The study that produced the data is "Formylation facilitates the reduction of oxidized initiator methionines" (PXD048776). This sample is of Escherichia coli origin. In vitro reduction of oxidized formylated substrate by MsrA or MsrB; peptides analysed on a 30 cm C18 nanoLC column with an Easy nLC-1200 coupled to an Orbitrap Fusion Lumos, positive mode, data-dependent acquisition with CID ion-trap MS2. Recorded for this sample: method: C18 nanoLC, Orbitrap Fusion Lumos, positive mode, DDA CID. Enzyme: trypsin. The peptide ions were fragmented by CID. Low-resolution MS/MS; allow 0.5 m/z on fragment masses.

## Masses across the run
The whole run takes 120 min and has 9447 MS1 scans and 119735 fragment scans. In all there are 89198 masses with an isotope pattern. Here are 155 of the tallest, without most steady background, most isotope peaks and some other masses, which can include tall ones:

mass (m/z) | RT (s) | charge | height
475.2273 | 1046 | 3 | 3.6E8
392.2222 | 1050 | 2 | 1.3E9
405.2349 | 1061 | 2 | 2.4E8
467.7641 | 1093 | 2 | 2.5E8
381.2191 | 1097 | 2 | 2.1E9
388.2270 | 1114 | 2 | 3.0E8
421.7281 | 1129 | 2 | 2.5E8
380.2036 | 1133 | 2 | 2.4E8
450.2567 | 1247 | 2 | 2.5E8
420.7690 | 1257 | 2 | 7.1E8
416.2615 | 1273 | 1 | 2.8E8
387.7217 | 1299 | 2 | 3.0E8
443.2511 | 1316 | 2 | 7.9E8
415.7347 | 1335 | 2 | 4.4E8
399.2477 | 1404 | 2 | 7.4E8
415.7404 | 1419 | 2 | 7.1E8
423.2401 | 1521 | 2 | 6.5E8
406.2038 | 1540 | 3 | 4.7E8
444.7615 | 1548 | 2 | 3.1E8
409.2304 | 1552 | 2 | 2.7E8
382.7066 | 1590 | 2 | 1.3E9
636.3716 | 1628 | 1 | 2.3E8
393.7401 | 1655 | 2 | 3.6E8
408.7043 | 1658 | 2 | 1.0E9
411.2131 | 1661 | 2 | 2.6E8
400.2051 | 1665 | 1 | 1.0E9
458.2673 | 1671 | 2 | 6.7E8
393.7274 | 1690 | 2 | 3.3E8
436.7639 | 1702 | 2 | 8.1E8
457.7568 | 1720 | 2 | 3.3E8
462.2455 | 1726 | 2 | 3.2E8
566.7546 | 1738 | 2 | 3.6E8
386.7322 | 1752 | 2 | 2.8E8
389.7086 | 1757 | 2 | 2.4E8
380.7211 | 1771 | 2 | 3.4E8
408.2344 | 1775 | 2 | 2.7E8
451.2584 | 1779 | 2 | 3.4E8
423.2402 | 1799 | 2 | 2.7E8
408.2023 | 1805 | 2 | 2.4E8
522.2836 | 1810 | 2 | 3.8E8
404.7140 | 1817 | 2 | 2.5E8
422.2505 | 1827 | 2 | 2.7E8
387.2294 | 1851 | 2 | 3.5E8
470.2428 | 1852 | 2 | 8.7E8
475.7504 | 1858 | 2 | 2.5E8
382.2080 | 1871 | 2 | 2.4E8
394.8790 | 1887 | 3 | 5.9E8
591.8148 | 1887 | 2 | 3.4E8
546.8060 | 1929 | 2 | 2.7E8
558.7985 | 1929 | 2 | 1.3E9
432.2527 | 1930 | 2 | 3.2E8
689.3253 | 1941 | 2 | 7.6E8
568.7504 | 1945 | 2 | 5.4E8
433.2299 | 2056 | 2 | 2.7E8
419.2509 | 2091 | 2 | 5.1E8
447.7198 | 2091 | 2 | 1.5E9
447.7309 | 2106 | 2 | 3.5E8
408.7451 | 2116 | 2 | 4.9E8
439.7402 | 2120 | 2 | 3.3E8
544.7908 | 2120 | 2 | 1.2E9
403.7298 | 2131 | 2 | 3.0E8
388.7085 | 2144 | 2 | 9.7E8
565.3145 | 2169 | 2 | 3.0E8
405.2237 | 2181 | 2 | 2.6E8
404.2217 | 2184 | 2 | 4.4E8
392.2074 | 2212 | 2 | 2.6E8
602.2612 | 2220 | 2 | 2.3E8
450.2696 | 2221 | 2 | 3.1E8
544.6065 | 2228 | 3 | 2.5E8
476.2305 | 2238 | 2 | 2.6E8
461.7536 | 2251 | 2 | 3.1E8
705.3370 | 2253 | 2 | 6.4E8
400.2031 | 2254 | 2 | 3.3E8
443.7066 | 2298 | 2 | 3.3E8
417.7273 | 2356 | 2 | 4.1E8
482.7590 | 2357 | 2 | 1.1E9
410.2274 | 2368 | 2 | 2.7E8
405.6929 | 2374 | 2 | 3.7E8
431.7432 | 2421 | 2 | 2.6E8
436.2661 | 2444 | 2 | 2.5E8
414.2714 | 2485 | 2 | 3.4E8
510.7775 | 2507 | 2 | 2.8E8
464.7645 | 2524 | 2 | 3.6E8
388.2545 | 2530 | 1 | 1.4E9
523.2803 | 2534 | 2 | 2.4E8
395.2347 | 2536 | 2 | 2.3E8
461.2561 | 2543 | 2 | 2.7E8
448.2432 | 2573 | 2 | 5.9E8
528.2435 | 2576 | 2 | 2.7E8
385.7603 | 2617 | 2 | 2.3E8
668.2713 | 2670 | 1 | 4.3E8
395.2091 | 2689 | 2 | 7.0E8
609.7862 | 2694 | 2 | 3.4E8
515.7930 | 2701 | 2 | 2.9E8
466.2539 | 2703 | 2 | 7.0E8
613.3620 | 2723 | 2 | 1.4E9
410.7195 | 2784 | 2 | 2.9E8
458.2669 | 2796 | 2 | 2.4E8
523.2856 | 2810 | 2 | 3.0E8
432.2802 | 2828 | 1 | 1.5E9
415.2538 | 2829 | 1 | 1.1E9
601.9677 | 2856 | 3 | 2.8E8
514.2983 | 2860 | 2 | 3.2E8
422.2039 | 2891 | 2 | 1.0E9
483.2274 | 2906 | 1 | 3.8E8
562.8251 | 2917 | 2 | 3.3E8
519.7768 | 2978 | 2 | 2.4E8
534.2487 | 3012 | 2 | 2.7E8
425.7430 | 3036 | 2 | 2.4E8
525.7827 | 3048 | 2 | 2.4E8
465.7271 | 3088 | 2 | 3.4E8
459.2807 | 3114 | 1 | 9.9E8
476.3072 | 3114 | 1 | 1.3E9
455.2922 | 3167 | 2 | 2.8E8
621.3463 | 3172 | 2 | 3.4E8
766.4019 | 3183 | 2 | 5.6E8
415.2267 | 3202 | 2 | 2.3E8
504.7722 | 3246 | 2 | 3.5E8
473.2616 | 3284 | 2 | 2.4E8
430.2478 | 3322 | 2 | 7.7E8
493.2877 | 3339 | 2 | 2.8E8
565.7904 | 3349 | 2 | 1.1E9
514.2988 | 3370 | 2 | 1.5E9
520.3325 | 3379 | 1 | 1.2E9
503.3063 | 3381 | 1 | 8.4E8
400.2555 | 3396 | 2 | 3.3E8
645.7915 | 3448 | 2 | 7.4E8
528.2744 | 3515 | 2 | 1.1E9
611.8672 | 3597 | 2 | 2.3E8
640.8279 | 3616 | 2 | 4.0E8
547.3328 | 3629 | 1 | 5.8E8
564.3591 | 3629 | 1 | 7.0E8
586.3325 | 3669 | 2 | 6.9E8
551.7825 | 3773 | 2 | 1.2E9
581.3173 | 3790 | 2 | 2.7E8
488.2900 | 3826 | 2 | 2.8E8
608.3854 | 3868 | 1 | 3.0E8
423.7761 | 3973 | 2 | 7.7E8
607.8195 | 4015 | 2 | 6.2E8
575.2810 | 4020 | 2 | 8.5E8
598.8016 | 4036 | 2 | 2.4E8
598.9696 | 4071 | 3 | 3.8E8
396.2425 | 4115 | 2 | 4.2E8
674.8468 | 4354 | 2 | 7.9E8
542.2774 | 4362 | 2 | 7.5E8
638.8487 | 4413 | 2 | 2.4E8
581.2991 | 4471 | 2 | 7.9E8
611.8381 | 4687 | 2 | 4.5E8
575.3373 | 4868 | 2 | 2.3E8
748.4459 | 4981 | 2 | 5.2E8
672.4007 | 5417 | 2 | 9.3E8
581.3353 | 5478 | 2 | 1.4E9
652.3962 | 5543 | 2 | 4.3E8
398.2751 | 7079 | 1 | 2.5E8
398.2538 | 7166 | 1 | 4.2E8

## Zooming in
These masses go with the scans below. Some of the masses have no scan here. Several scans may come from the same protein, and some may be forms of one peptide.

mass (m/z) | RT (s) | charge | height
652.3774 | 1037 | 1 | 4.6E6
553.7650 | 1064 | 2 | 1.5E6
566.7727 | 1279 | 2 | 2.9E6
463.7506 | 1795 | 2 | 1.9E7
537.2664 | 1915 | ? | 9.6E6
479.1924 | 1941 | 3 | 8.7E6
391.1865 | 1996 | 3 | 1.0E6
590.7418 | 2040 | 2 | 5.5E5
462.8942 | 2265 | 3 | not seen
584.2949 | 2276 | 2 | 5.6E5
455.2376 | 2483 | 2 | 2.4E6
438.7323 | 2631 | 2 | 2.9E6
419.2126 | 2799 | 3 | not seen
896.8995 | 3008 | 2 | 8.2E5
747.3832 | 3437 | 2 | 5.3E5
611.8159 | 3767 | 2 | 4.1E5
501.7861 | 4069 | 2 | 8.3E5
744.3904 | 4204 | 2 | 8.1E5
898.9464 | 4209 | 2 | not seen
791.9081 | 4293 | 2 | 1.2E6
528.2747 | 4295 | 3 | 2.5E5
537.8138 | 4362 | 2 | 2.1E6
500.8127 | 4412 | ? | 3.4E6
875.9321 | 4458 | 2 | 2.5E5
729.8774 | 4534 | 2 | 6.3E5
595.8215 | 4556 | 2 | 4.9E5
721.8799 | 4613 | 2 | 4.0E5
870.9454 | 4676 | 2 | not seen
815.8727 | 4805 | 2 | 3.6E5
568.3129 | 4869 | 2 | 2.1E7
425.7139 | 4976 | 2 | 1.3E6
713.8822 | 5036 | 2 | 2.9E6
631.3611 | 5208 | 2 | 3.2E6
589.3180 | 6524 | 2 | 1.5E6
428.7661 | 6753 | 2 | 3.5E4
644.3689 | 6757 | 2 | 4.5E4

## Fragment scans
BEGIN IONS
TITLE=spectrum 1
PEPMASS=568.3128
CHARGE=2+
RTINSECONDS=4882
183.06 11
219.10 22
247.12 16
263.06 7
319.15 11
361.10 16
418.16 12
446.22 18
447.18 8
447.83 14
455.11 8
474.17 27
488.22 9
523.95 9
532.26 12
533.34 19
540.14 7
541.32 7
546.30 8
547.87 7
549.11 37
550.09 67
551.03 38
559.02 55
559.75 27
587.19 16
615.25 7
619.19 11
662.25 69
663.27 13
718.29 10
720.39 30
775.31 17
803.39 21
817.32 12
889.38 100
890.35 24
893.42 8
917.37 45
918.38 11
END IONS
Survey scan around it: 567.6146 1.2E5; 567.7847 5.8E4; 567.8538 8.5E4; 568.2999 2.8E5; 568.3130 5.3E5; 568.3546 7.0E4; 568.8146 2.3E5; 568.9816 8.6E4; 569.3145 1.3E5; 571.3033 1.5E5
Proposed peptide: FVNILMVDGK (99%)
Ions assigned: [(219.10, "a2"), (247.12, "b2"), (319.15, "y3"), (361.10, "b3"), (418.16, "y4"), (446.22, "a4"), (474.17, "b4"), (549.11, "y5"), (559.02, "precursor-H2O++"), (587.19, "b5"), (662.25, "y6"), (663.27, "y6 M+1"), (718.29, "b6"), (775.31, "y7"), (817.32, "b7"), (889.38, "y8"), (890.35, "y8 M+1")]

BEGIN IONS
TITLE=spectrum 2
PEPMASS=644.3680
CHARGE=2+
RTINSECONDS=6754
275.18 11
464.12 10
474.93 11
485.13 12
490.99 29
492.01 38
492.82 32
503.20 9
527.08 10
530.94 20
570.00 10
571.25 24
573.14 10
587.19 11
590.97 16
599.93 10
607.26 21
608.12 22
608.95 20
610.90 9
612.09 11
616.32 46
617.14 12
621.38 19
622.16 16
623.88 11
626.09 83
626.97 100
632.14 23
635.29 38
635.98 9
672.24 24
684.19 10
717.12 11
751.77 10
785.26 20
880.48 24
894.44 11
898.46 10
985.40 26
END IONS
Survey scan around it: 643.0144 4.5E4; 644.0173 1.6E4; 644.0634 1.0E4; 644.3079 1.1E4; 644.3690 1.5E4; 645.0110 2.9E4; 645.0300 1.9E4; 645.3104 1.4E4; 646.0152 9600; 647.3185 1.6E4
Proposed peptide: (+26)-YLSLLTGELPR (90%)
Ions assigned: [(275.18, "a2"), (485.13, "b4-H2O"), (503.20, "b4"), (571.25, "y5"), (616.32, "b5"), (617.14, "b5 M+1"), (635.29, "precursor-H2O++"), (672.24, "y6"), (717.12, "b6"), (785.26, "y7"), (880.48, "y8-H2O"), (898.46, "y8"), (985.40, "y9")]

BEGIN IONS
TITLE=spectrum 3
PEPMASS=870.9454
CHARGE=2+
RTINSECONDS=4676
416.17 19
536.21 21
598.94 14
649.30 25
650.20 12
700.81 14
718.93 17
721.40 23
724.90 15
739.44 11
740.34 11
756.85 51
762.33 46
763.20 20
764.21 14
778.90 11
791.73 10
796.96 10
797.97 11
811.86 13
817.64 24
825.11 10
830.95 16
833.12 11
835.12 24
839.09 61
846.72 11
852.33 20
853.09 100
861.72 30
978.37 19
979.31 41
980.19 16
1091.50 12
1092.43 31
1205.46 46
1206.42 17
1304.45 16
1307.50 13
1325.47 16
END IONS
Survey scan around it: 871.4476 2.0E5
Proposed peptide: LDAHVLITDLSM(ox)PGDK (99%)
Ions assigned: [(416.17, "y4"), (536.21, "b5"), (649.30, "b6"), (650.20, "y6"), (721.40, "y13++"), (740.34, "b14++"), (756.85, "y14++"), (762.33, "b7"), (763.20, "y7"), (797.97, "b15++"), (861.72, "precursor-H2O++"), (978.37, "b9"), (979.31, "y9"), (980.19, "y9 M+1"), (1091.50, "b10"), (1092.43, "y10"), (1205.46, "y11"), (1206.42, "y11 M+1"), (1304.45, "y12"), (1307.50, "b12-H2O"), (1325.47, "b12")]

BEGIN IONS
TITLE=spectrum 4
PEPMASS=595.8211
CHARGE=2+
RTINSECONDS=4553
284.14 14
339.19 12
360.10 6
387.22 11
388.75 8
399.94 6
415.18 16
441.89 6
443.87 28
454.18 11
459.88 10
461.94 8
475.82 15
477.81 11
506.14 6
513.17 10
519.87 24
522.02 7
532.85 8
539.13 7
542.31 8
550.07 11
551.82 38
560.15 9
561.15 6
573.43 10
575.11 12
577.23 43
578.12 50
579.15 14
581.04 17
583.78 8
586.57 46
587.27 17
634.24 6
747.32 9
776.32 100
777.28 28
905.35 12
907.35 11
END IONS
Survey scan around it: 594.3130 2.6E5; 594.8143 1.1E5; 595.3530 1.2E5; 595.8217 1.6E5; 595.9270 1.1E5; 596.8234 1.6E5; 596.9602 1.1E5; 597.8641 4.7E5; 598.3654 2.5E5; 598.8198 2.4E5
Proposed peptide: LGIMPGFGGSVR (90%)
Ions assigned: [(284.14, "b3"), (387.22, "a4"), (388.75, "y8++"), (415.18, "b4"), (454.18, "y9++"), (539.13, "y11++"), (586.57, "precursor-H2O++"), (776.32, "y8"), (777.28, "y8 M+1"), (907.35, "y9")]

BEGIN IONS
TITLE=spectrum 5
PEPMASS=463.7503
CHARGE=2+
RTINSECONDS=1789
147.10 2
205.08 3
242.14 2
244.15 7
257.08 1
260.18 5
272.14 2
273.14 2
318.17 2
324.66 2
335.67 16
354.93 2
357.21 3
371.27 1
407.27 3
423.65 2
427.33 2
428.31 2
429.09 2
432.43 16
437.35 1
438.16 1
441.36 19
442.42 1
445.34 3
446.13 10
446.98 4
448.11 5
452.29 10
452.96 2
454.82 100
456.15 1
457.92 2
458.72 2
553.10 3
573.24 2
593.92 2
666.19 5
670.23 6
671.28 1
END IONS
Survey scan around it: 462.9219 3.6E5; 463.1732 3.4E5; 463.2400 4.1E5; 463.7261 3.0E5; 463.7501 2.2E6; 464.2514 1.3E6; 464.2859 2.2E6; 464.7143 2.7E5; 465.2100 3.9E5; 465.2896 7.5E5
Proposed peptide: QGAPTDLPK (99%)
Ions assigned: [(147.10, "y1"), (244.15, "y2"), (335.67, "y6++"), (357.21, "y3"), (454.82, "precursor-H2O++"), (553.10, "b6-NH3"), (666.19, "b7-NH3"), (670.23, "y6"), (671.28, "y6 M+1")]

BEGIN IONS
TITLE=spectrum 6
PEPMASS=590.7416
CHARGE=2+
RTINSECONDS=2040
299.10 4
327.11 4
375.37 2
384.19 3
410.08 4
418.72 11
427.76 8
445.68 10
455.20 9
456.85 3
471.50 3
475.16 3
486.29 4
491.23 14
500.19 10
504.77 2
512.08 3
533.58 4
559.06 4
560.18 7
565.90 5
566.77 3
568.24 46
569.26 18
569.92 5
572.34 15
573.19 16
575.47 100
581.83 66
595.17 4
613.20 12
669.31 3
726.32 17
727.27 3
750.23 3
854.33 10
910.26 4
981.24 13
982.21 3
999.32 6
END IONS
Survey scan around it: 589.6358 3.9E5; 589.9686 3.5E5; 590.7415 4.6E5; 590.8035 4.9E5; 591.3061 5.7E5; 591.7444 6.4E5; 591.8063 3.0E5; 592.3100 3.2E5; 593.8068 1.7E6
Proposed peptide: EGTPHVM(ox)C(cam)AY (45%)
Ions assigned: [(500.19, "b9++"), (560.18, "y4"), (581.83, "precursor-H2O++"), (750.23, "b7-H2O"), (910.26, "b8-H2O"), (981.24, "b9-H2O"), (982.21, "b9-H2O M+1"), (999.32, "b9")]

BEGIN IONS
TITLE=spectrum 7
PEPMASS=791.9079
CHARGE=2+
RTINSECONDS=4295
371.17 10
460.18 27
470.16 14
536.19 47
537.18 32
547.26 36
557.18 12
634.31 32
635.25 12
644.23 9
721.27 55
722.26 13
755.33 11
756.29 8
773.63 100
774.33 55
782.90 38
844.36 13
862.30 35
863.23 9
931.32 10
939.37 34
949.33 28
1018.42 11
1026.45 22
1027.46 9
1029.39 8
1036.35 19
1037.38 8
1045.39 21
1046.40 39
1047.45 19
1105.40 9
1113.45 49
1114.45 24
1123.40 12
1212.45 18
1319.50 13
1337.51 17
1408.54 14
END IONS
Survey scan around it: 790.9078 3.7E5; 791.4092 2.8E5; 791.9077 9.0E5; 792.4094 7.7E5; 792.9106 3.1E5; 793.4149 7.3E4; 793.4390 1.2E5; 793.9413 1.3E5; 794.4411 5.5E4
Proposed peptide: GVDVVSSFASSSTLAR (99%)
Ions assigned: [(371.17, "b4"), (460.18, "y4"), (470.16, "b5"), (547.26, "y5"), (557.18, "b6"), (634.31, "y6"), (635.25, "y6 M+1"), (644.23, "b7"), (721.27, "y7"), (722.26, "y7 M+1"), (782.90, "precursor-H2O++"), (844.36, "b9-H2O"), (862.30, "b9"), (863.23, "b9 M+1"), (931.32, "b10-H2O"), (939.37, "y9"), (949.33, "b10"), (1018.42, "b11-H2O"), (1026.45, "y10"), (1027.46, "y10 M+1"), (1036.35, "b11"), (1037.38, "b11 M+1"), (1105.40, "b12-H2O"), (1113.45, "y11"), (1114.45, "y11 M+1"), (1123.40, "b12"), (1212.45, "y12"), (1319.50, "b14-H2O"), (1337.51, "b14"), (1408.54, "b15")]

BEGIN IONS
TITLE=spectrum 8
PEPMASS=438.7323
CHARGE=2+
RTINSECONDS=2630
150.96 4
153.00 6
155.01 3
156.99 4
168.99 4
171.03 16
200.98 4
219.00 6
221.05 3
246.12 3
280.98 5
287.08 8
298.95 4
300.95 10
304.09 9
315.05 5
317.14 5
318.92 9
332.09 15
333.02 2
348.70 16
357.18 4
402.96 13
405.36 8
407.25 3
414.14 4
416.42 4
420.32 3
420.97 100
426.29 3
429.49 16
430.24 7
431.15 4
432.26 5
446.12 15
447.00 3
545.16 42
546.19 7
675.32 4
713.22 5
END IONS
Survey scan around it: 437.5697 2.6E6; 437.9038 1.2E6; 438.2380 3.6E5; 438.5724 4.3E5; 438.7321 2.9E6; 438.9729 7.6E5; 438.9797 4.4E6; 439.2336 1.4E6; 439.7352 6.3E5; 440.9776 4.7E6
Proposed peptide: W(diox)IVEAAR (90%)
Ions assigned: [(156.99, "y1-H2O"), (246.12, "y2"), (304.09, "a2"), (317.14, "y3"), (332.09, "b2"), (402.96, "a3"), (429.49, "precursor-H2O++"), (446.12, "y4"), (447.00, "y4 M+1"), (545.16, "y5"), (546.19, "y5 M+1")]

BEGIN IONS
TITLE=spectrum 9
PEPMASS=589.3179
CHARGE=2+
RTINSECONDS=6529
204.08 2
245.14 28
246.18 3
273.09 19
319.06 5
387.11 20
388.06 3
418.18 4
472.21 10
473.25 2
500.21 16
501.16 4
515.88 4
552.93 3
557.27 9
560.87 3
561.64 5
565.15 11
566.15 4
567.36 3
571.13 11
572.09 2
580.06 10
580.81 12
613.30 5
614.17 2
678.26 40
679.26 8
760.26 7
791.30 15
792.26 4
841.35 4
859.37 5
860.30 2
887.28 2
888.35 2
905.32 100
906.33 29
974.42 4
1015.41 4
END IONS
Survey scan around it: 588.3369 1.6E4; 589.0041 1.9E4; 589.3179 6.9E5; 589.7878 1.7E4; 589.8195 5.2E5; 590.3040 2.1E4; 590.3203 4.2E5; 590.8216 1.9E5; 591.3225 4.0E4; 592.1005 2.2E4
Compared with scan 1, the neutral mass is about 42.01 Da heavier. Recurring here: scan 1's y3 and y4. Moved by the same mass: that scan's b6 to 760.26, b7 to 859.37.
Proposed peptide: (+26)-FVNILM(ox)VDGK (75%)
Ions assigned: [(204.08, "y2"), (245.14, "a2"), (273.09, "b2"), (319.06, "y3"), (387.11, "b3"), (388.06, "b3 M+1"), (418.18, "y4"), (472.21, "a4"), (500.21, "b4"), (501.16, "b4 M+1"), (565.15, "y5"), (566.15, "y5 M+1"), (580.06, "precursor-H2O++"), (613.30, "b5"), (614.17, "b5 M+1"), (678.26, "y6"), (679.26, "y6 M+1"), (760.26, "b6"), (791.30, "y7"), (792.26, "y7 M+1"), (841.35, "b7-H2O"), (859.37, "b7"), (860.30, "b7 M+1"), (887.28, "y8-H2O"), (888.35, "y8-NH3"), (905.32, "y8"), (906.33, "y8 M+1"), (974.42, "b8")]

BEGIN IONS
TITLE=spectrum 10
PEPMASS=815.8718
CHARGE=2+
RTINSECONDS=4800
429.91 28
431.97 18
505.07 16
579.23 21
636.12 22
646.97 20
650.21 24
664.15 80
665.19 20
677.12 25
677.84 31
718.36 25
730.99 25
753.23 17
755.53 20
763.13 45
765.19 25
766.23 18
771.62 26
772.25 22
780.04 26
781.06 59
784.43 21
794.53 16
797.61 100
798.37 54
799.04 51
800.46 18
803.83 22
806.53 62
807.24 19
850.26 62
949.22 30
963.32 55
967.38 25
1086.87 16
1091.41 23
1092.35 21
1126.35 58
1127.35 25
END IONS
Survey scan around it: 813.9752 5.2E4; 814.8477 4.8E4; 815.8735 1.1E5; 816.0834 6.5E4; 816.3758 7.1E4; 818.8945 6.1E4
Proposed peptide: GLGGGYYLWN(deam)DATDK (75%)
Ions assigned: [(505.07, "b6"), (650.21, "b7-H2O"), (664.15, "y6"), (665.19, "y6 M+1"), (730.99, "y13++"), (806.53, "precursor-H2O++"), (850.26, "y7"), (963.32, "y8"), (967.38, "b9"), (1126.35, "y9"), (1127.35, "y9 M+1")]

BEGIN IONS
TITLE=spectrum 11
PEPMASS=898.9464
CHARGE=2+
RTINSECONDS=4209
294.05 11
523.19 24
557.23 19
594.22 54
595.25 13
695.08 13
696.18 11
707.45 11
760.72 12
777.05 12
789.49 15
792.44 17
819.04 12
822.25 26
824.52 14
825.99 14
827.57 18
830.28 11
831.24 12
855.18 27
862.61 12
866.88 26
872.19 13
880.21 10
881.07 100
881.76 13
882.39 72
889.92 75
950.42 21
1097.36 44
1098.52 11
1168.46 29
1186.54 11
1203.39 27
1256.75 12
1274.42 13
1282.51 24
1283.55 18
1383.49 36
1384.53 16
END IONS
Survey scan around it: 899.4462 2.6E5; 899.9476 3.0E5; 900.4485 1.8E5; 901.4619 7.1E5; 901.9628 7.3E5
Proposed peptide: AAASLTNAM(ox)QDIATQFK (99%)
Ions assigned: [(294.05, "y2"), (523.19, "y4"), (594.22, "y5"), (595.25, "y5 M+1"), (707.45, "y6"), (792.44, "y14++"), (822.25, "y7"), (830.28, "b9-NH3"), (889.92, "precursor-H2O++"), (950.42, "y8"), (1097.36, "y9"), (1098.52, "y9 M+1"), (1168.46, "y10"), (1203.39, "b12"), (1274.42, "b13"), (1282.51, "y11"), (1283.55, "y11 M+1"), (1383.49, "y12"), (1384.53, "y12 M+1")]

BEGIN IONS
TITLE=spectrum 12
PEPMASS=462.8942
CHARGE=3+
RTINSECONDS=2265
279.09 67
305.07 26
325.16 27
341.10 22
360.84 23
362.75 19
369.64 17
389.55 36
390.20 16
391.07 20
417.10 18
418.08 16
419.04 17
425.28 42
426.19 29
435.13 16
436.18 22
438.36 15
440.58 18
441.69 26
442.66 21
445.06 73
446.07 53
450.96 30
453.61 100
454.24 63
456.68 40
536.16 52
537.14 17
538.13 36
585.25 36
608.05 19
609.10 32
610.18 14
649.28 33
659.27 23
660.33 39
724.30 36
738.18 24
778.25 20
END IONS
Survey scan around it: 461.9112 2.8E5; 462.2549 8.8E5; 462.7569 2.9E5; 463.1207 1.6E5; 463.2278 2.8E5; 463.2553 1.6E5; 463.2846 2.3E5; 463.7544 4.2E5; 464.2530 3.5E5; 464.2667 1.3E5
Proposed peptide: HDAVLIEAM(ox)ESR (90%)
Ions assigned: [(305.07, "y5++"), (325.16, "b6++"), (369.64, "y6++"), (389.55, "b7++"), (391.07, "y3"), (425.28, "b8++"), (536.16, "b5"), (537.14, "b5 M+1"), (538.13, "y4"), (609.10, "y5"), (610.18, "y5 M+1"), (649.28, "b6"), (738.18, "y6"), (778.25, "b7")]

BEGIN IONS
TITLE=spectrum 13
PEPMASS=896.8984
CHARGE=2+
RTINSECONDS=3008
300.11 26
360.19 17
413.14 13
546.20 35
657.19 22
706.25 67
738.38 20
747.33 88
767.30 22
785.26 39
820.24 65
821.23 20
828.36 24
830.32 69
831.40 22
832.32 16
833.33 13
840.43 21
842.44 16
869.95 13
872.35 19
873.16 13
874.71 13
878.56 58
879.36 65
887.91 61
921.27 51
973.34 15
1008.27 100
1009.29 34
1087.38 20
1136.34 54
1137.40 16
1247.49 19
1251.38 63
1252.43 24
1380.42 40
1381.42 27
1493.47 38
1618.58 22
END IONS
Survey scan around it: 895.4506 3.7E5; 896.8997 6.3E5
Proposed peptide: IWIEDQSTNC(cam)GENAR (99%)
Ions assigned: [(300.11, "b2"), (360.19, "y3"), (413.14, "b3"), (546.20, "y5"), (657.19, "b5"), (706.25, "y6"), (738.38, "y13-H2O++"), (747.33, "y13++"), (767.30, "b6-H2O"), (785.26, "b6"), (820.24, "y7"), (821.23, "y7 M+1"), (840.43, "y14++"), (872.35, "b7"), (873.16, "b7 M+1"), (887.91, "precursor-H2O++"), (921.27, "y8"), (973.34, "b8"), (1008.27, "y9"), (1009.29, "y9 M+1"), (1087.38, "b9"), (1136.34, "y10"), (1137.40, "y10 M+1"), (1247.49, "b10"), (1251.38, "y11"), (1252.43, "y11 M+1"), (1380.42, "y12"), (1381.42, "y12 M+1"), (1493.47, "y13"), (1618.58, "b14")]

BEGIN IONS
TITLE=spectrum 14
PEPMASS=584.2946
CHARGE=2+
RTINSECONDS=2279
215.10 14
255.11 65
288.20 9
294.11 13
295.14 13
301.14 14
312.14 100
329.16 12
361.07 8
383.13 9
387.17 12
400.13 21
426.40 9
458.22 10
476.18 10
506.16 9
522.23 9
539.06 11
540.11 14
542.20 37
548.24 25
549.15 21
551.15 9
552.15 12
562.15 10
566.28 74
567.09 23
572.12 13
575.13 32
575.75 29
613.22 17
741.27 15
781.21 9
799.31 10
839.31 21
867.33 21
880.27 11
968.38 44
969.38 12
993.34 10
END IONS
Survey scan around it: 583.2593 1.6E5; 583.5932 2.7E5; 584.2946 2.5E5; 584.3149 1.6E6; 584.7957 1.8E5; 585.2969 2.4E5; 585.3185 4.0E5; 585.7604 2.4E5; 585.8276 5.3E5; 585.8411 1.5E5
Proposed peptide: AQEYM(ox)AAVIR (99%)
Ions assigned: [(288.20, "y2"), (301.14, "a3"), (312.14, "b3-NH3"), (329.16, "b3"), (387.17, "y3"), (458.22, "y4"), (575.13, "precursor-H2O++"), (781.21, "b7"), (839.31, "y7"), (880.27, "b8"), (968.38, "y8"), (969.38, "y8 M+1"), (993.34, "b9")]

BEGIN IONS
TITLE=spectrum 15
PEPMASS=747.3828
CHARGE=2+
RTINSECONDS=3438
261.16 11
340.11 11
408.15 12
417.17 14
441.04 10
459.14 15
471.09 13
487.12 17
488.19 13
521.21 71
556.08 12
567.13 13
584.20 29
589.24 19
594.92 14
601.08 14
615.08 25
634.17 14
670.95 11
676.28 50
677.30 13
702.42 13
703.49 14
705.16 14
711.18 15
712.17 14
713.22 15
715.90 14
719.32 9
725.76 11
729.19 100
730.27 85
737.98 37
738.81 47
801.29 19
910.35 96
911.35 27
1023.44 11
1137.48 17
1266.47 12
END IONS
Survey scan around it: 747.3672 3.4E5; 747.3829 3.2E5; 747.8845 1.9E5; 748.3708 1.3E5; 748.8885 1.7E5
Proposed peptide: INENLYASTALER (99%)
Ions assigned: [(340.11, "b3-NH3"), (417.17, "y3"), (471.09, "b4"), (488.19, "y4"), (567.13, "b5-NH3"), (584.20, "b5"), (589.24, "y5"), (676.28, "y6"), (677.30, "y6 M+1"), (719.32, "a6"), (729.19, "b6-H2O"), (737.98, "precursor-H2O++"), (801.29, "b7-NH3"), (910.35, "y8"), (911.35, "y8 M+1"), (1023.44, "y9"), (1137.48, "y10"), (1266.47, "y11")]

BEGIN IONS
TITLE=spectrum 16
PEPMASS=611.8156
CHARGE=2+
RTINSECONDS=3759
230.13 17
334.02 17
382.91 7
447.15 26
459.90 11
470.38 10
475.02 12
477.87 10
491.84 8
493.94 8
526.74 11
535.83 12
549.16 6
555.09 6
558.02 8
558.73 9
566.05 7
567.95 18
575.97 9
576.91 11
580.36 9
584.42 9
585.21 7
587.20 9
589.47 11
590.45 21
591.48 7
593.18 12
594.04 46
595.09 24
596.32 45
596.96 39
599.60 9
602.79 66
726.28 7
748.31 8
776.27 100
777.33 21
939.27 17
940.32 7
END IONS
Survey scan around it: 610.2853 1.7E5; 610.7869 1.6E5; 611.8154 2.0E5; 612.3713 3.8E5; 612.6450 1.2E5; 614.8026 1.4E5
Proposed peptide: LGIM(diox)PGFGGSVR (40%)
Ions assigned: [(447.15, "b4"), (470.38, "y9++"), (475.02, "y5"), (526.74, "y10++"), (555.09, "y11++"), (602.79, "precursor-H2O++"), (748.31, "b7"), (776.27, "y8"), (777.33, "y8 M+1"), (939.27, "y9"), (940.32, "y9 M+1")]

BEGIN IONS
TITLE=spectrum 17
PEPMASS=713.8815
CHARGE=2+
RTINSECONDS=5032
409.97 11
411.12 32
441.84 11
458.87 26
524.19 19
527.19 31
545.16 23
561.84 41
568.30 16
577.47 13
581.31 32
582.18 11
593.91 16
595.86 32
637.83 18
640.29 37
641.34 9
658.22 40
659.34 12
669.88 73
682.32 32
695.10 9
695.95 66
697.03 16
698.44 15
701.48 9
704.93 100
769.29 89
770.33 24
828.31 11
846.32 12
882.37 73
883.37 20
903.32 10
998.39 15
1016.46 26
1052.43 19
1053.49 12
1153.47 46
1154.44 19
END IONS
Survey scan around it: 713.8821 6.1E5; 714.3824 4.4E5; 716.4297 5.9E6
Proposed peptide: SWTGLISTGITYK (99%)
Ions assigned: [(411.12, "y3"), (441.84, "y8++"), (524.19, "y4"), (527.19, "b5-H2O or y10++"), (545.16, "b5"), (577.47, "y11++"), (581.31, "y5"), (582.18, "y5 M+1"), (658.22, "b6"), (659.34, "b6 M+1"), (682.32, "y6"), (704.93, "precursor-H2O++"), (769.29, "y7"), (770.33, "y7 M+1"), (828.31, "b8-H2O"), (846.32, "b8"), (882.37, "y8"), (883.37, "y8 M+1"), (903.32, "b9"), (998.39, "b10-H2O"), (1016.46, "b10"), (1052.43, "y10"), (1053.49, "y10 M+1"), (1153.47, "y11"), (1154.44, "y11 M+1")]

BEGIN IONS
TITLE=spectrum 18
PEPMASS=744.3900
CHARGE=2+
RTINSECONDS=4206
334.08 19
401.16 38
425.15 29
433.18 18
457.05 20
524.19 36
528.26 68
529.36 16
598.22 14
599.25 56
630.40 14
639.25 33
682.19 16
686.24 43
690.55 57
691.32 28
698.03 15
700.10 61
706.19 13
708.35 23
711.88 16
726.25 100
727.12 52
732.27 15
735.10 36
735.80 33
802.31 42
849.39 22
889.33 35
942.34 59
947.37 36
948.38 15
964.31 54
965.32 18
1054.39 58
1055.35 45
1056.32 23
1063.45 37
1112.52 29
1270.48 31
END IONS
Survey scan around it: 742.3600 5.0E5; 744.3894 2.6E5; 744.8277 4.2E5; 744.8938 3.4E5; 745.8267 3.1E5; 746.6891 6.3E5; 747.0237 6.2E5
Proposed peptide: (pyro)-QTIVVDYSAPNVAK (99%)
Ions assigned: [(425.15, "b4"), (524.19, "b5"), (528.26, "y5"), (529.36, "y5 M+1"), (599.25, "y6"), (639.25, "b6"), (686.24, "y7"), (735.10, "precursor-H2O++"), (802.31, "b7"), (849.39, "y8"), (889.33, "b8"), (942.34, "b9-H2O"), (964.31, "y9"), (965.32, "y9 M+1"), (1063.45, "y10"), (1270.48, "b12")]

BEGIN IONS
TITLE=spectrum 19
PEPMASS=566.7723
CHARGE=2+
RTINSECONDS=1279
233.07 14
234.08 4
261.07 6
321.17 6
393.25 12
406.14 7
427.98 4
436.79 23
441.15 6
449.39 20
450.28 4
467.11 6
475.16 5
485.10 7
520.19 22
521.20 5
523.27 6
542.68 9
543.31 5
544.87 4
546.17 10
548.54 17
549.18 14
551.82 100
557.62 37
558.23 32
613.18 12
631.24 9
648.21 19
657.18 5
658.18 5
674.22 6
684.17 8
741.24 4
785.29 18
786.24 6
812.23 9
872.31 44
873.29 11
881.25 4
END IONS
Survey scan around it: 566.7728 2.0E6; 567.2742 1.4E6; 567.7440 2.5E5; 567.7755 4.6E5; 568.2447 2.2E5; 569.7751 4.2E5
Proposed peptide: (+26)-SFSHQAGASSK (45%)
Ions assigned: [(233.07, "a2"), (234.08, "y2"), (261.07, "b2"), (321.17, "y3"), (393.25, "y8++"), (436.79, "y9++"), (467.11, "b4-H2O"), (485.10, "b4"), (520.19, "y6"), (521.20, "y6 M+1"), (557.62, "precursor-H2O++"), (613.18, "b5"), (631.24, "y7-NH3"), (648.21, "y7"), (684.17, "b6"), (741.24, "b7"), (785.29, "y8"), (786.24, "y8 M+1"), (812.23, "b8"), (872.31, "y9"), (873.29, "y9 M+1"), (881.25, "b9-H2O")]

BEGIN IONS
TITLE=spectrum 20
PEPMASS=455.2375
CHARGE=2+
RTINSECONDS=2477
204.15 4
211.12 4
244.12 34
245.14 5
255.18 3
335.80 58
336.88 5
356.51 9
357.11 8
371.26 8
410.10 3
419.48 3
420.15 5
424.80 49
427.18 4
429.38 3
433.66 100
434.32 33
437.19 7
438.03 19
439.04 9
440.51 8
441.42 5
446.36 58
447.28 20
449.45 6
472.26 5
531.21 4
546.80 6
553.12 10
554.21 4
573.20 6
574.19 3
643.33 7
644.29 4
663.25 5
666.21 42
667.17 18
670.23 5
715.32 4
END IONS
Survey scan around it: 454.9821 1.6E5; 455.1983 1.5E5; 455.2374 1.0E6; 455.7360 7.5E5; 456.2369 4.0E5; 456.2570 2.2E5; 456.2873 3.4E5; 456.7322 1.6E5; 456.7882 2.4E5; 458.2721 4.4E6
Relative to scan 5, the neutral mass is about 17.03 Da lighter. The peaks in common include that scan's y2, y3, y6 and y6++.
Proposed peptide: (pyro)-QGAPTDLPK (99%)
Ions assigned: [(244.12, "y2"), (335.80, "y6++"), (357.11, "y3"), (371.26, "y7++"), (410.10, "a5"), (420.15, "b5-H2O"), (438.03, "b5"), (446.36, "precursor-H2O++"), (472.26, "y4"), (553.12, "b6"), (554.21, "b6 M+1"), (573.20, "y5"), (666.21, "b7"), (667.17, "b7 M+1"), (670.23, "y6")]

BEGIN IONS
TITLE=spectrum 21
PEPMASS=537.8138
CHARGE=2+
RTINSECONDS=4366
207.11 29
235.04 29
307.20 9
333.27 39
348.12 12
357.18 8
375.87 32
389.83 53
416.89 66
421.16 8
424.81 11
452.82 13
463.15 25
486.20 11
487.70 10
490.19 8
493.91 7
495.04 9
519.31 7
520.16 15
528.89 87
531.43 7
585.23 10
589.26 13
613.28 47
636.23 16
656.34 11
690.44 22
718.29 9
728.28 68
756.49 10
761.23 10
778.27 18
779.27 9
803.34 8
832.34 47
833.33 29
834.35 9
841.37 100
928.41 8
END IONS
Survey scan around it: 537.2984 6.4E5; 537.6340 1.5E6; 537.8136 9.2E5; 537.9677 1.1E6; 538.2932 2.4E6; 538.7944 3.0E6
Proposed peptide: GLTFAVEPIK (90%)
Ions assigned: [(357.18, "y3"), (452.82, "y8++"), (486.20, "y4"), (490.19, "b5"), (528.89, "precursor-H2O++"), (585.23, "y5"), (589.26, "b6"), (656.34, "y6"), (718.29, "b7"), (803.34, "y7"), (928.41, "b9")]

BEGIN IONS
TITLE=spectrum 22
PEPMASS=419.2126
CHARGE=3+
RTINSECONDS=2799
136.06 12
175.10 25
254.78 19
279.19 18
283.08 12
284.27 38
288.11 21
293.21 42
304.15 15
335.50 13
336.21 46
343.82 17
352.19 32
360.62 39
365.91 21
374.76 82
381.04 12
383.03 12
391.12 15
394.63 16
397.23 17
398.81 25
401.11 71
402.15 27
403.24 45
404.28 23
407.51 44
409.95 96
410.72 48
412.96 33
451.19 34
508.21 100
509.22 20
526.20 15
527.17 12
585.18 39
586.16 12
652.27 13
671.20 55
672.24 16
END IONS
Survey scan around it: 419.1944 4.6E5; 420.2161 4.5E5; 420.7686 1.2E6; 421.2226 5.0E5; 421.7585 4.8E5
Proposed peptide: AHFTQYGYLR (99%)
Ions assigned: [(136.06, "imm. Y"), (175.10, "y1"), (254.78, "y4++"), (288.11, "y2"), (293.21, "b5++"), (336.21, "y5++"), (374.76, "b6++"), (403.24, "b7++"), (451.19, "y3"), (508.21, "y4"), (509.22, "y4 M+1"), (585.18, "b5"), (586.16, "b5 M+1"), (671.20, "y5"), (672.24, "y5 M+1")]

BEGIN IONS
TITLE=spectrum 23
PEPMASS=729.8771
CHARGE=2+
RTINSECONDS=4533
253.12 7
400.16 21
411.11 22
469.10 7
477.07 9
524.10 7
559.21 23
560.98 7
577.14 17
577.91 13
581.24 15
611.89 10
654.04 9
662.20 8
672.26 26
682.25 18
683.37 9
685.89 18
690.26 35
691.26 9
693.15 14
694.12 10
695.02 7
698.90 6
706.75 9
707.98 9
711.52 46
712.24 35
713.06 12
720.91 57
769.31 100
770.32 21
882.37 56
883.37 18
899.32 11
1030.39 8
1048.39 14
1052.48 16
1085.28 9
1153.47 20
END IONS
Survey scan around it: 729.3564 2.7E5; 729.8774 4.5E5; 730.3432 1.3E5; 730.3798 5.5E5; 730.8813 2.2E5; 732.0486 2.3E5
Relative to scan 17, this peptide measures about 31.99 Da heavier. The peaks in common include that scan's y3, y4, y5, y6, y7, y8, y10 and y11. Moved by the same mass: that scan's b5 to 577.14, b6 to 690.26, b10 to 1048.39.
Proposed peptide: SW(diox)TGLISTGITYK (90%)
Ions assigned: [(411.11, "y3"), (524.10, "y4"), (559.21, "b5-H2O"), (577.14, "b5"), (581.24, "y5"), (662.20, "a6"), (672.26, "b6-H2O"), (682.25, "y6"), (683.37, "y6 M+1"), (690.26, "b6"), (691.26, "b6 M+1"), (720.91, "precursor-H2O++"), (769.31, "y7"), (770.32, "y7 M+1"), (882.37, "y8"), (883.37, "y8 M+1"), (1030.39, "b10-H2O"), (1048.39, "b10"), (1052.48, "y10"), (1153.47, "y11")]

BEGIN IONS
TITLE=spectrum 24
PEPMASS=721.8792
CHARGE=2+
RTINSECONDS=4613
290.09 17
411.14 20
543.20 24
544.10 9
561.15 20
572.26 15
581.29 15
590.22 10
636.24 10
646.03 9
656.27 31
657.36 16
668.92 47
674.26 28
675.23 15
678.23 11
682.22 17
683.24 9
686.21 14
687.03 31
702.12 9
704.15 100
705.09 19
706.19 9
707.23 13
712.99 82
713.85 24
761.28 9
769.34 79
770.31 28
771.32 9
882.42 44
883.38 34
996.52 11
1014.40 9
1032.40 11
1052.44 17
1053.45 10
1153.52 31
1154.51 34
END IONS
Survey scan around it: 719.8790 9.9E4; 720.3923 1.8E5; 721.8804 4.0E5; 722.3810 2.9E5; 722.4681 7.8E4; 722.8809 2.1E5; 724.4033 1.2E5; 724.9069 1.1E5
Relative to scan 17, the neutral mass is about 16.00 Da heavier. Recurring here: that scan's y3, y5, y6, y7, y8, y10 and y11. Moved by the same mass: scan 17's b5 to 561.15, b6 to 674.26, b10 to 1032.40.
Proposed peptide: SW(ox)TGLISTGITYK (90%)
Ions assigned: [(290.09, "b2"), (411.14, "y3"), (543.20, "b5-H2O"), (544.10, "b5-H2O M+1"), (561.15, "b5"), (581.29, "y5"), (656.27, "b6-H2O"), (657.36, "b6-H2O M+1"), (674.26, "b6"), (675.23, "b6 M+1"), (678.23, "y12++"), (682.22, "y6"), (683.24, "y6 M+1"), (712.99, "precursor-H2O++"), (761.28, "b7"), (769.34, "y7"), (770.31, "y7 M+1"), (882.42, "y8"), (1014.40, "b10-H2O"), (1032.40, "b10"), (1052.44, "y10"), (1053.45, "y10 M+1"), (1153.52, "y11")]

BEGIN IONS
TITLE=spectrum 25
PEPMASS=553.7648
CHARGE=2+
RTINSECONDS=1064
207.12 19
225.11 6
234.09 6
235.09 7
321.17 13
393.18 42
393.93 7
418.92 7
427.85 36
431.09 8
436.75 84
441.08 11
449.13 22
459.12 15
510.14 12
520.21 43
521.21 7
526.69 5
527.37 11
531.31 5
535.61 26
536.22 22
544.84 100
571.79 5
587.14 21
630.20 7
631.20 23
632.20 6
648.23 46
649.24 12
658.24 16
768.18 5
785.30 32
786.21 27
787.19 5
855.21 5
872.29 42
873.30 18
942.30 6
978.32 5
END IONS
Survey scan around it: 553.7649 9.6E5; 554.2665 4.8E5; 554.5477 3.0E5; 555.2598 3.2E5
Proposed peptide: SFSHQAGASSK (99%)
Ions assigned: [(207.12, "a2"), (225.11, "y5++"), (234.09, "y2"), (235.09, "b2"), (321.17, "y3"), (393.18, "y8++"), (431.09, "a4"), (436.75, "y9++"), (441.08, "b4-H2O"), (449.13, "y5"), (459.12, "b4"), (510.14, "y10++"), (520.21, "y6"), (521.21, "y6 M+1"), (544.84, "precursor-H2O++"), (587.14, "b5"), (631.20, "y7-NH3"), (632.20, "y7-NH3 M+1"), (648.23, "y7"), (649.24, "y7 M+1"), (658.24, "b6"), (785.30, "y8"), (872.29, "y9"), (942.30, "b10-H2O")]

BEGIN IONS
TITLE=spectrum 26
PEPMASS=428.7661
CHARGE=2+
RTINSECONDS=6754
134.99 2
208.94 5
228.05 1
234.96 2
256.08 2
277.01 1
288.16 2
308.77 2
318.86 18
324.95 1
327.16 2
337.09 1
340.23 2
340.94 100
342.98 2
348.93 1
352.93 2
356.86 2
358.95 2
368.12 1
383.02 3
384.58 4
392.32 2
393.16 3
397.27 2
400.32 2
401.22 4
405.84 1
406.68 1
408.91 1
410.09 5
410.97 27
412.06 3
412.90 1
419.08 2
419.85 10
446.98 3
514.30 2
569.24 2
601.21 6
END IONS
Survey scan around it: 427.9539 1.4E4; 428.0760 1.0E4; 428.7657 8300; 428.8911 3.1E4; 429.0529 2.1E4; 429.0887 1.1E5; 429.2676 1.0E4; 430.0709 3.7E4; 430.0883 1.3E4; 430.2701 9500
Proposed peptide: unknown

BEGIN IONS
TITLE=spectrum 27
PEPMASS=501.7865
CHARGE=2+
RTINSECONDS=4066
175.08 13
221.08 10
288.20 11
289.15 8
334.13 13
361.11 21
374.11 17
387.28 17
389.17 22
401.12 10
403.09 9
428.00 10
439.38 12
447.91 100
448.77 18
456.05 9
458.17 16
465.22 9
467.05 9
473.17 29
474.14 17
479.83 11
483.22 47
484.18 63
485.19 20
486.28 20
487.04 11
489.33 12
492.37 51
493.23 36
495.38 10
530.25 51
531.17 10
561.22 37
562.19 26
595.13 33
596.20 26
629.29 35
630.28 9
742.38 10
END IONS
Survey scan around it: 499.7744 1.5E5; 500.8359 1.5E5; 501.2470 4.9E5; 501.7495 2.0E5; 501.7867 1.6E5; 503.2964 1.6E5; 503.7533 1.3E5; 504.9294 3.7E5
Proposed peptide: M(diox)PLVEIIR (85%)
Ions assigned: [(175.08, "y1"), (288.20, "y2"), (374.11, "b3"), (401.12, "y3"), (473.17, "b4"), (492.37, "precursor-H2O++"), (530.25, "y4"), (531.17, "y4 M+1"), (629.29, "y5"), (630.28, "y5 M+1"), (742.38, "y6")]

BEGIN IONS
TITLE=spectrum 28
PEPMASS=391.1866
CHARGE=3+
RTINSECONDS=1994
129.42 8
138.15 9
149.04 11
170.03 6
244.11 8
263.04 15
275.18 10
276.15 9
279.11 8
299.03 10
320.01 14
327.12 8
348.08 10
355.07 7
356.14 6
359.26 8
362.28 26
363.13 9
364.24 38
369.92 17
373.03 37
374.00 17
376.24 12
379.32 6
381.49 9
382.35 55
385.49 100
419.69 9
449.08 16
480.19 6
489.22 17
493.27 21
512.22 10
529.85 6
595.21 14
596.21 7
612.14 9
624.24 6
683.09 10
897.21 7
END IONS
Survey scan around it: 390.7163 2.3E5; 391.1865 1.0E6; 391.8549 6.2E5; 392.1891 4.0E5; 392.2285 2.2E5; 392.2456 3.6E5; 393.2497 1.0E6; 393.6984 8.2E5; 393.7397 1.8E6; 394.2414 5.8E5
Proposed peptide: WM(ox)DYAVDKK (99%)
Ions assigned: [(138.15, "y2++"), (275.18, "y2"), (362.28, "y6++"), (385.49, "precursor-H2O+++"), (419.69, "y7++"), (449.08, "b3"), (489.22, "y4"), (493.27, "y8++"), (612.14, "b4"), (683.09, "b5"), (897.21, "b7")]

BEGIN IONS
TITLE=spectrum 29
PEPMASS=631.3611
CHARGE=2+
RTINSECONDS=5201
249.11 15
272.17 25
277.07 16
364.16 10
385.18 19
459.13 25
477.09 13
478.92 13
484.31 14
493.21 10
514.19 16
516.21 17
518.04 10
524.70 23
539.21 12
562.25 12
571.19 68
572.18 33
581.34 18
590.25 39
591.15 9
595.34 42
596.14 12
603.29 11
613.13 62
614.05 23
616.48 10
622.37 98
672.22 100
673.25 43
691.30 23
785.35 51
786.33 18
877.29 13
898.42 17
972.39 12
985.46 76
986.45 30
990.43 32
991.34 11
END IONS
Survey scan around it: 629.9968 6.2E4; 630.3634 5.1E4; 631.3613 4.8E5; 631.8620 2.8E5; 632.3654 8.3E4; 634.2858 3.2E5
Against scan 2, the neutral mass is about 26.01 Da lighter. Shared peaks include that scan's y5, y6, y7, y8 and y9. Shifted by that mass: that scan's b4 to 477.09, b5 to 590.25, b6 to 691.30.
Proposed peptide: YLSLLTGELPR (99%)
Ions assigned: [(249.11, "a2"), (272.17, "y2"), (277.07, "b2"), (364.16, "b3"), (385.18, "y3"), (459.13, "b4-H2O"), (477.09, "b4"), (484.31, "y9-H2O++"), (493.21, "y9++"), (514.19, "y4"), (562.25, "a5"), (571.19, "y5"), (572.18, "y5 M+1"), (590.25, "b5"), (591.15, "b5 M+1"), (622.37, "precursor-H2O++"), (672.22, "y6"), (673.25, "y6 M+1"), (691.30, "b6"), (785.35, "y7"), (786.33, "y7 M+1"), (877.29, "b8"), (898.42, "y8"), (972.39, "b9-H2O"), (985.46, "y9"), (986.45, "y9 M+1"), (990.43, "b9"), (991.34, "b9 M+1")]

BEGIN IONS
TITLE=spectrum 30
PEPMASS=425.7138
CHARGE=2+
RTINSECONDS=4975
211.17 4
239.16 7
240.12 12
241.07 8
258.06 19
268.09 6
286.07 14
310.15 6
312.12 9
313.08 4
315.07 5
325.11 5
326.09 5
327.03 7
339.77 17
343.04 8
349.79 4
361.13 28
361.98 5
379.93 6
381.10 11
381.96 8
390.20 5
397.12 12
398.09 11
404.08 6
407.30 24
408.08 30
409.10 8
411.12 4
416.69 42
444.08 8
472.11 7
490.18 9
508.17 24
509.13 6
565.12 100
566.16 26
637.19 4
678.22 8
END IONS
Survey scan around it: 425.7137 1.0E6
Proposed peptide: N(deam)GLGFWR (95%)
Ions assigned: [(258.06, "a3"), (268.09, "b3-H2O"), (286.07, "b3"), (315.07, "a4"), (325.11, "b4-H2O"), (339.77, "y5++"), (343.04, "b4"), (361.13, "y2"), (361.98, "y2 M+1"), (416.69, "precursor-H2O++"), (472.11, "b5-H2O"), (490.18, "b5 or y3-H2O"), (508.17, "y3"), (509.13, "y3 M+1"), (565.12, "y4"), (566.16, "y4 M+1"), (678.22, "y5")]

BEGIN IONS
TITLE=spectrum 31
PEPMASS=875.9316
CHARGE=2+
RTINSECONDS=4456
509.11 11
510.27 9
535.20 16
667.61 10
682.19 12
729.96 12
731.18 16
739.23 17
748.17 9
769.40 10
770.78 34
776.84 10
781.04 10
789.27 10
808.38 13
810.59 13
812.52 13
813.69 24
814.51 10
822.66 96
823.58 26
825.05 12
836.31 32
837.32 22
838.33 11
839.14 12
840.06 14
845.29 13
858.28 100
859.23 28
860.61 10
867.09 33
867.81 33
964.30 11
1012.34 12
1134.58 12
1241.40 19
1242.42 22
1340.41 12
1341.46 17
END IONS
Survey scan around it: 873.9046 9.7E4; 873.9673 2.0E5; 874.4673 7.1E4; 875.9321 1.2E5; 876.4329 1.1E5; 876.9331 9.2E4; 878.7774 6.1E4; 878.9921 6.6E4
Proposed peptide: TPIVVNDC(cam)P(ox)GFFVNR (35%)
Ions assigned: [(535.20, "y4"), (682.19, "y5"), (739.23, "y6 or b7"), (776.84, "y13++"), (867.09, "precursor-H2O++"), (867.81, "precursor-NH3++"), (1012.34, "y8 or b9"), (1241.40, "y10"), (1340.41, "y11")]

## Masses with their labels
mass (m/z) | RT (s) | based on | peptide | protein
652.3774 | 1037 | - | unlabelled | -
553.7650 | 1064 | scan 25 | SFSHQAGASSK | rpsG
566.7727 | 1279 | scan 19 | (+26)-SFSHQAGASSK (only a guess) | rpsG, if the peptide is right
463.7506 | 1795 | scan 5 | QGAPTDLPK | rcsB
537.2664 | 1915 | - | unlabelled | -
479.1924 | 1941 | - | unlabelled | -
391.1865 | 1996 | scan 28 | WM(ox)DYAVDKK | modA
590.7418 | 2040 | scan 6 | EGTPHVM(ox)C(cam)AY (only a guess) | argS, if the peptide is right
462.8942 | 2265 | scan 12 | HDAVLIEAM(ox)ESR | ydcF
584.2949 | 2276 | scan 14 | AQEYM(ox)AAVIR | yiiQ
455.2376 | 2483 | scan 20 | (pyro)-QGAPTDLPK | rcsB
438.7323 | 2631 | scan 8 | W(diox)IVEAAR | rpsG
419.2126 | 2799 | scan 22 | AHFTQYGYLR | mipA
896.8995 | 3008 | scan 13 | IWIEDQSTNC(cam)GENAR | ydcF
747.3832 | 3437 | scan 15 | INENLYASTALER | yiiQ
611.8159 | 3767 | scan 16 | LGIM(diox)PGFGGSVR (only a guess) | fadB, if the peptide is right
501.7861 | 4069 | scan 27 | M(diox)PLVEIIR | fadB
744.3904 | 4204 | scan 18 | (pyro)-QTIVVDYSAPNVAK | argS
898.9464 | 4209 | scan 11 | AAASLTNAM(ox)QDIATQFK | modA
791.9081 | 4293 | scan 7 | GVDVVSSFASSSTLAR | modA
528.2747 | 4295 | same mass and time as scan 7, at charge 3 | GVDVVSSFASSSTLAR | modA
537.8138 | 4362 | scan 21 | GLTFAVEPIK | yiiQ
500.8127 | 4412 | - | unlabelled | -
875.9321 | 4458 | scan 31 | TPIVVNDC(cam)P(ox)GFFVNR (only a guess) | fadB, if the peptide is right
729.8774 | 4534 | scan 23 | SW(diox)TGLISTGITYK | mipA
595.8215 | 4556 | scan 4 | LGIMPGFGGSVR | fadB
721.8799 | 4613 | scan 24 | SW(ox)TGLISTGITYK | mipA
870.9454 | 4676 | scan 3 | LDAHVLITDLSM(ox)PGDK | rcsB
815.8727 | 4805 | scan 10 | GLGGGYYLWN(deam)DATDK (uncertain) | mipA, if the peptide is right
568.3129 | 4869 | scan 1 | FVNILMVDGK | rpsG
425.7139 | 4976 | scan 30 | N(deam)GLGFWR | fadB
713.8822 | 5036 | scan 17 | SWTGLISTGITYK | mipA
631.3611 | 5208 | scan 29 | YLSLLTGELPR | ydcF
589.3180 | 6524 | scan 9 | (+26)-FVNILM(ox)VDGK (uncertain) | rpsG, if the peptide is right
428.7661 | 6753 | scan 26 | unlabelled | -
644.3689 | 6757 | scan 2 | (+26)-YLSLLTGELPR | ydcF

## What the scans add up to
- Scans 1, 8 and 25: 3 peptides of Small ribosomal subunit protein uS7 (rpsG, P02359). These scans cover residues 26-35, 103-109 and 161-171 of its 179 residues. Scans 9 and 19 may belong here too.
- Scans 2, 12, 13 and 29: 3 peptides of Protein YdcF (ydcF, P34209). These scans cover residues 117-131, 208-218 and 252-263 of its 266 residues.
- Scans 3, 5 and 20: 2 peptides of Transcriptional regulatory protein RcsB (rcsB, P69409). These scans cover residues 48-63 and 110-118 of its 216 residues.
- Scans 4, 27 and 30: 3 peptides of Fatty acid oxidation complex subunit alpha (fadB, P21177). These scans cover residues 142-153, 458-465 and 585-591 of its 729 residues. Scans 16 and 31 may belong here too.
- Scans 7, 11 and 28: 3 peptides of Molybdate-binding protein ModA (modA, P37329). These scans cover residues 33-49, 53-68 and 86-94 of its 257 residues.
- Scans 14, 15 and 21: 3 peptides of Uncharacterized protein YiiQ (yiiQ, P32160). These scans cover residues 84-96, 123-132 and 178-187 of its 199 residues.
- Scans 17, 22, 23 and 24: 2 peptides of MltA-interacting protein (mipA, P0A908). These scans cover residues 116-125 and 235-247 of its 248 residues. Scan 10 may belong here too.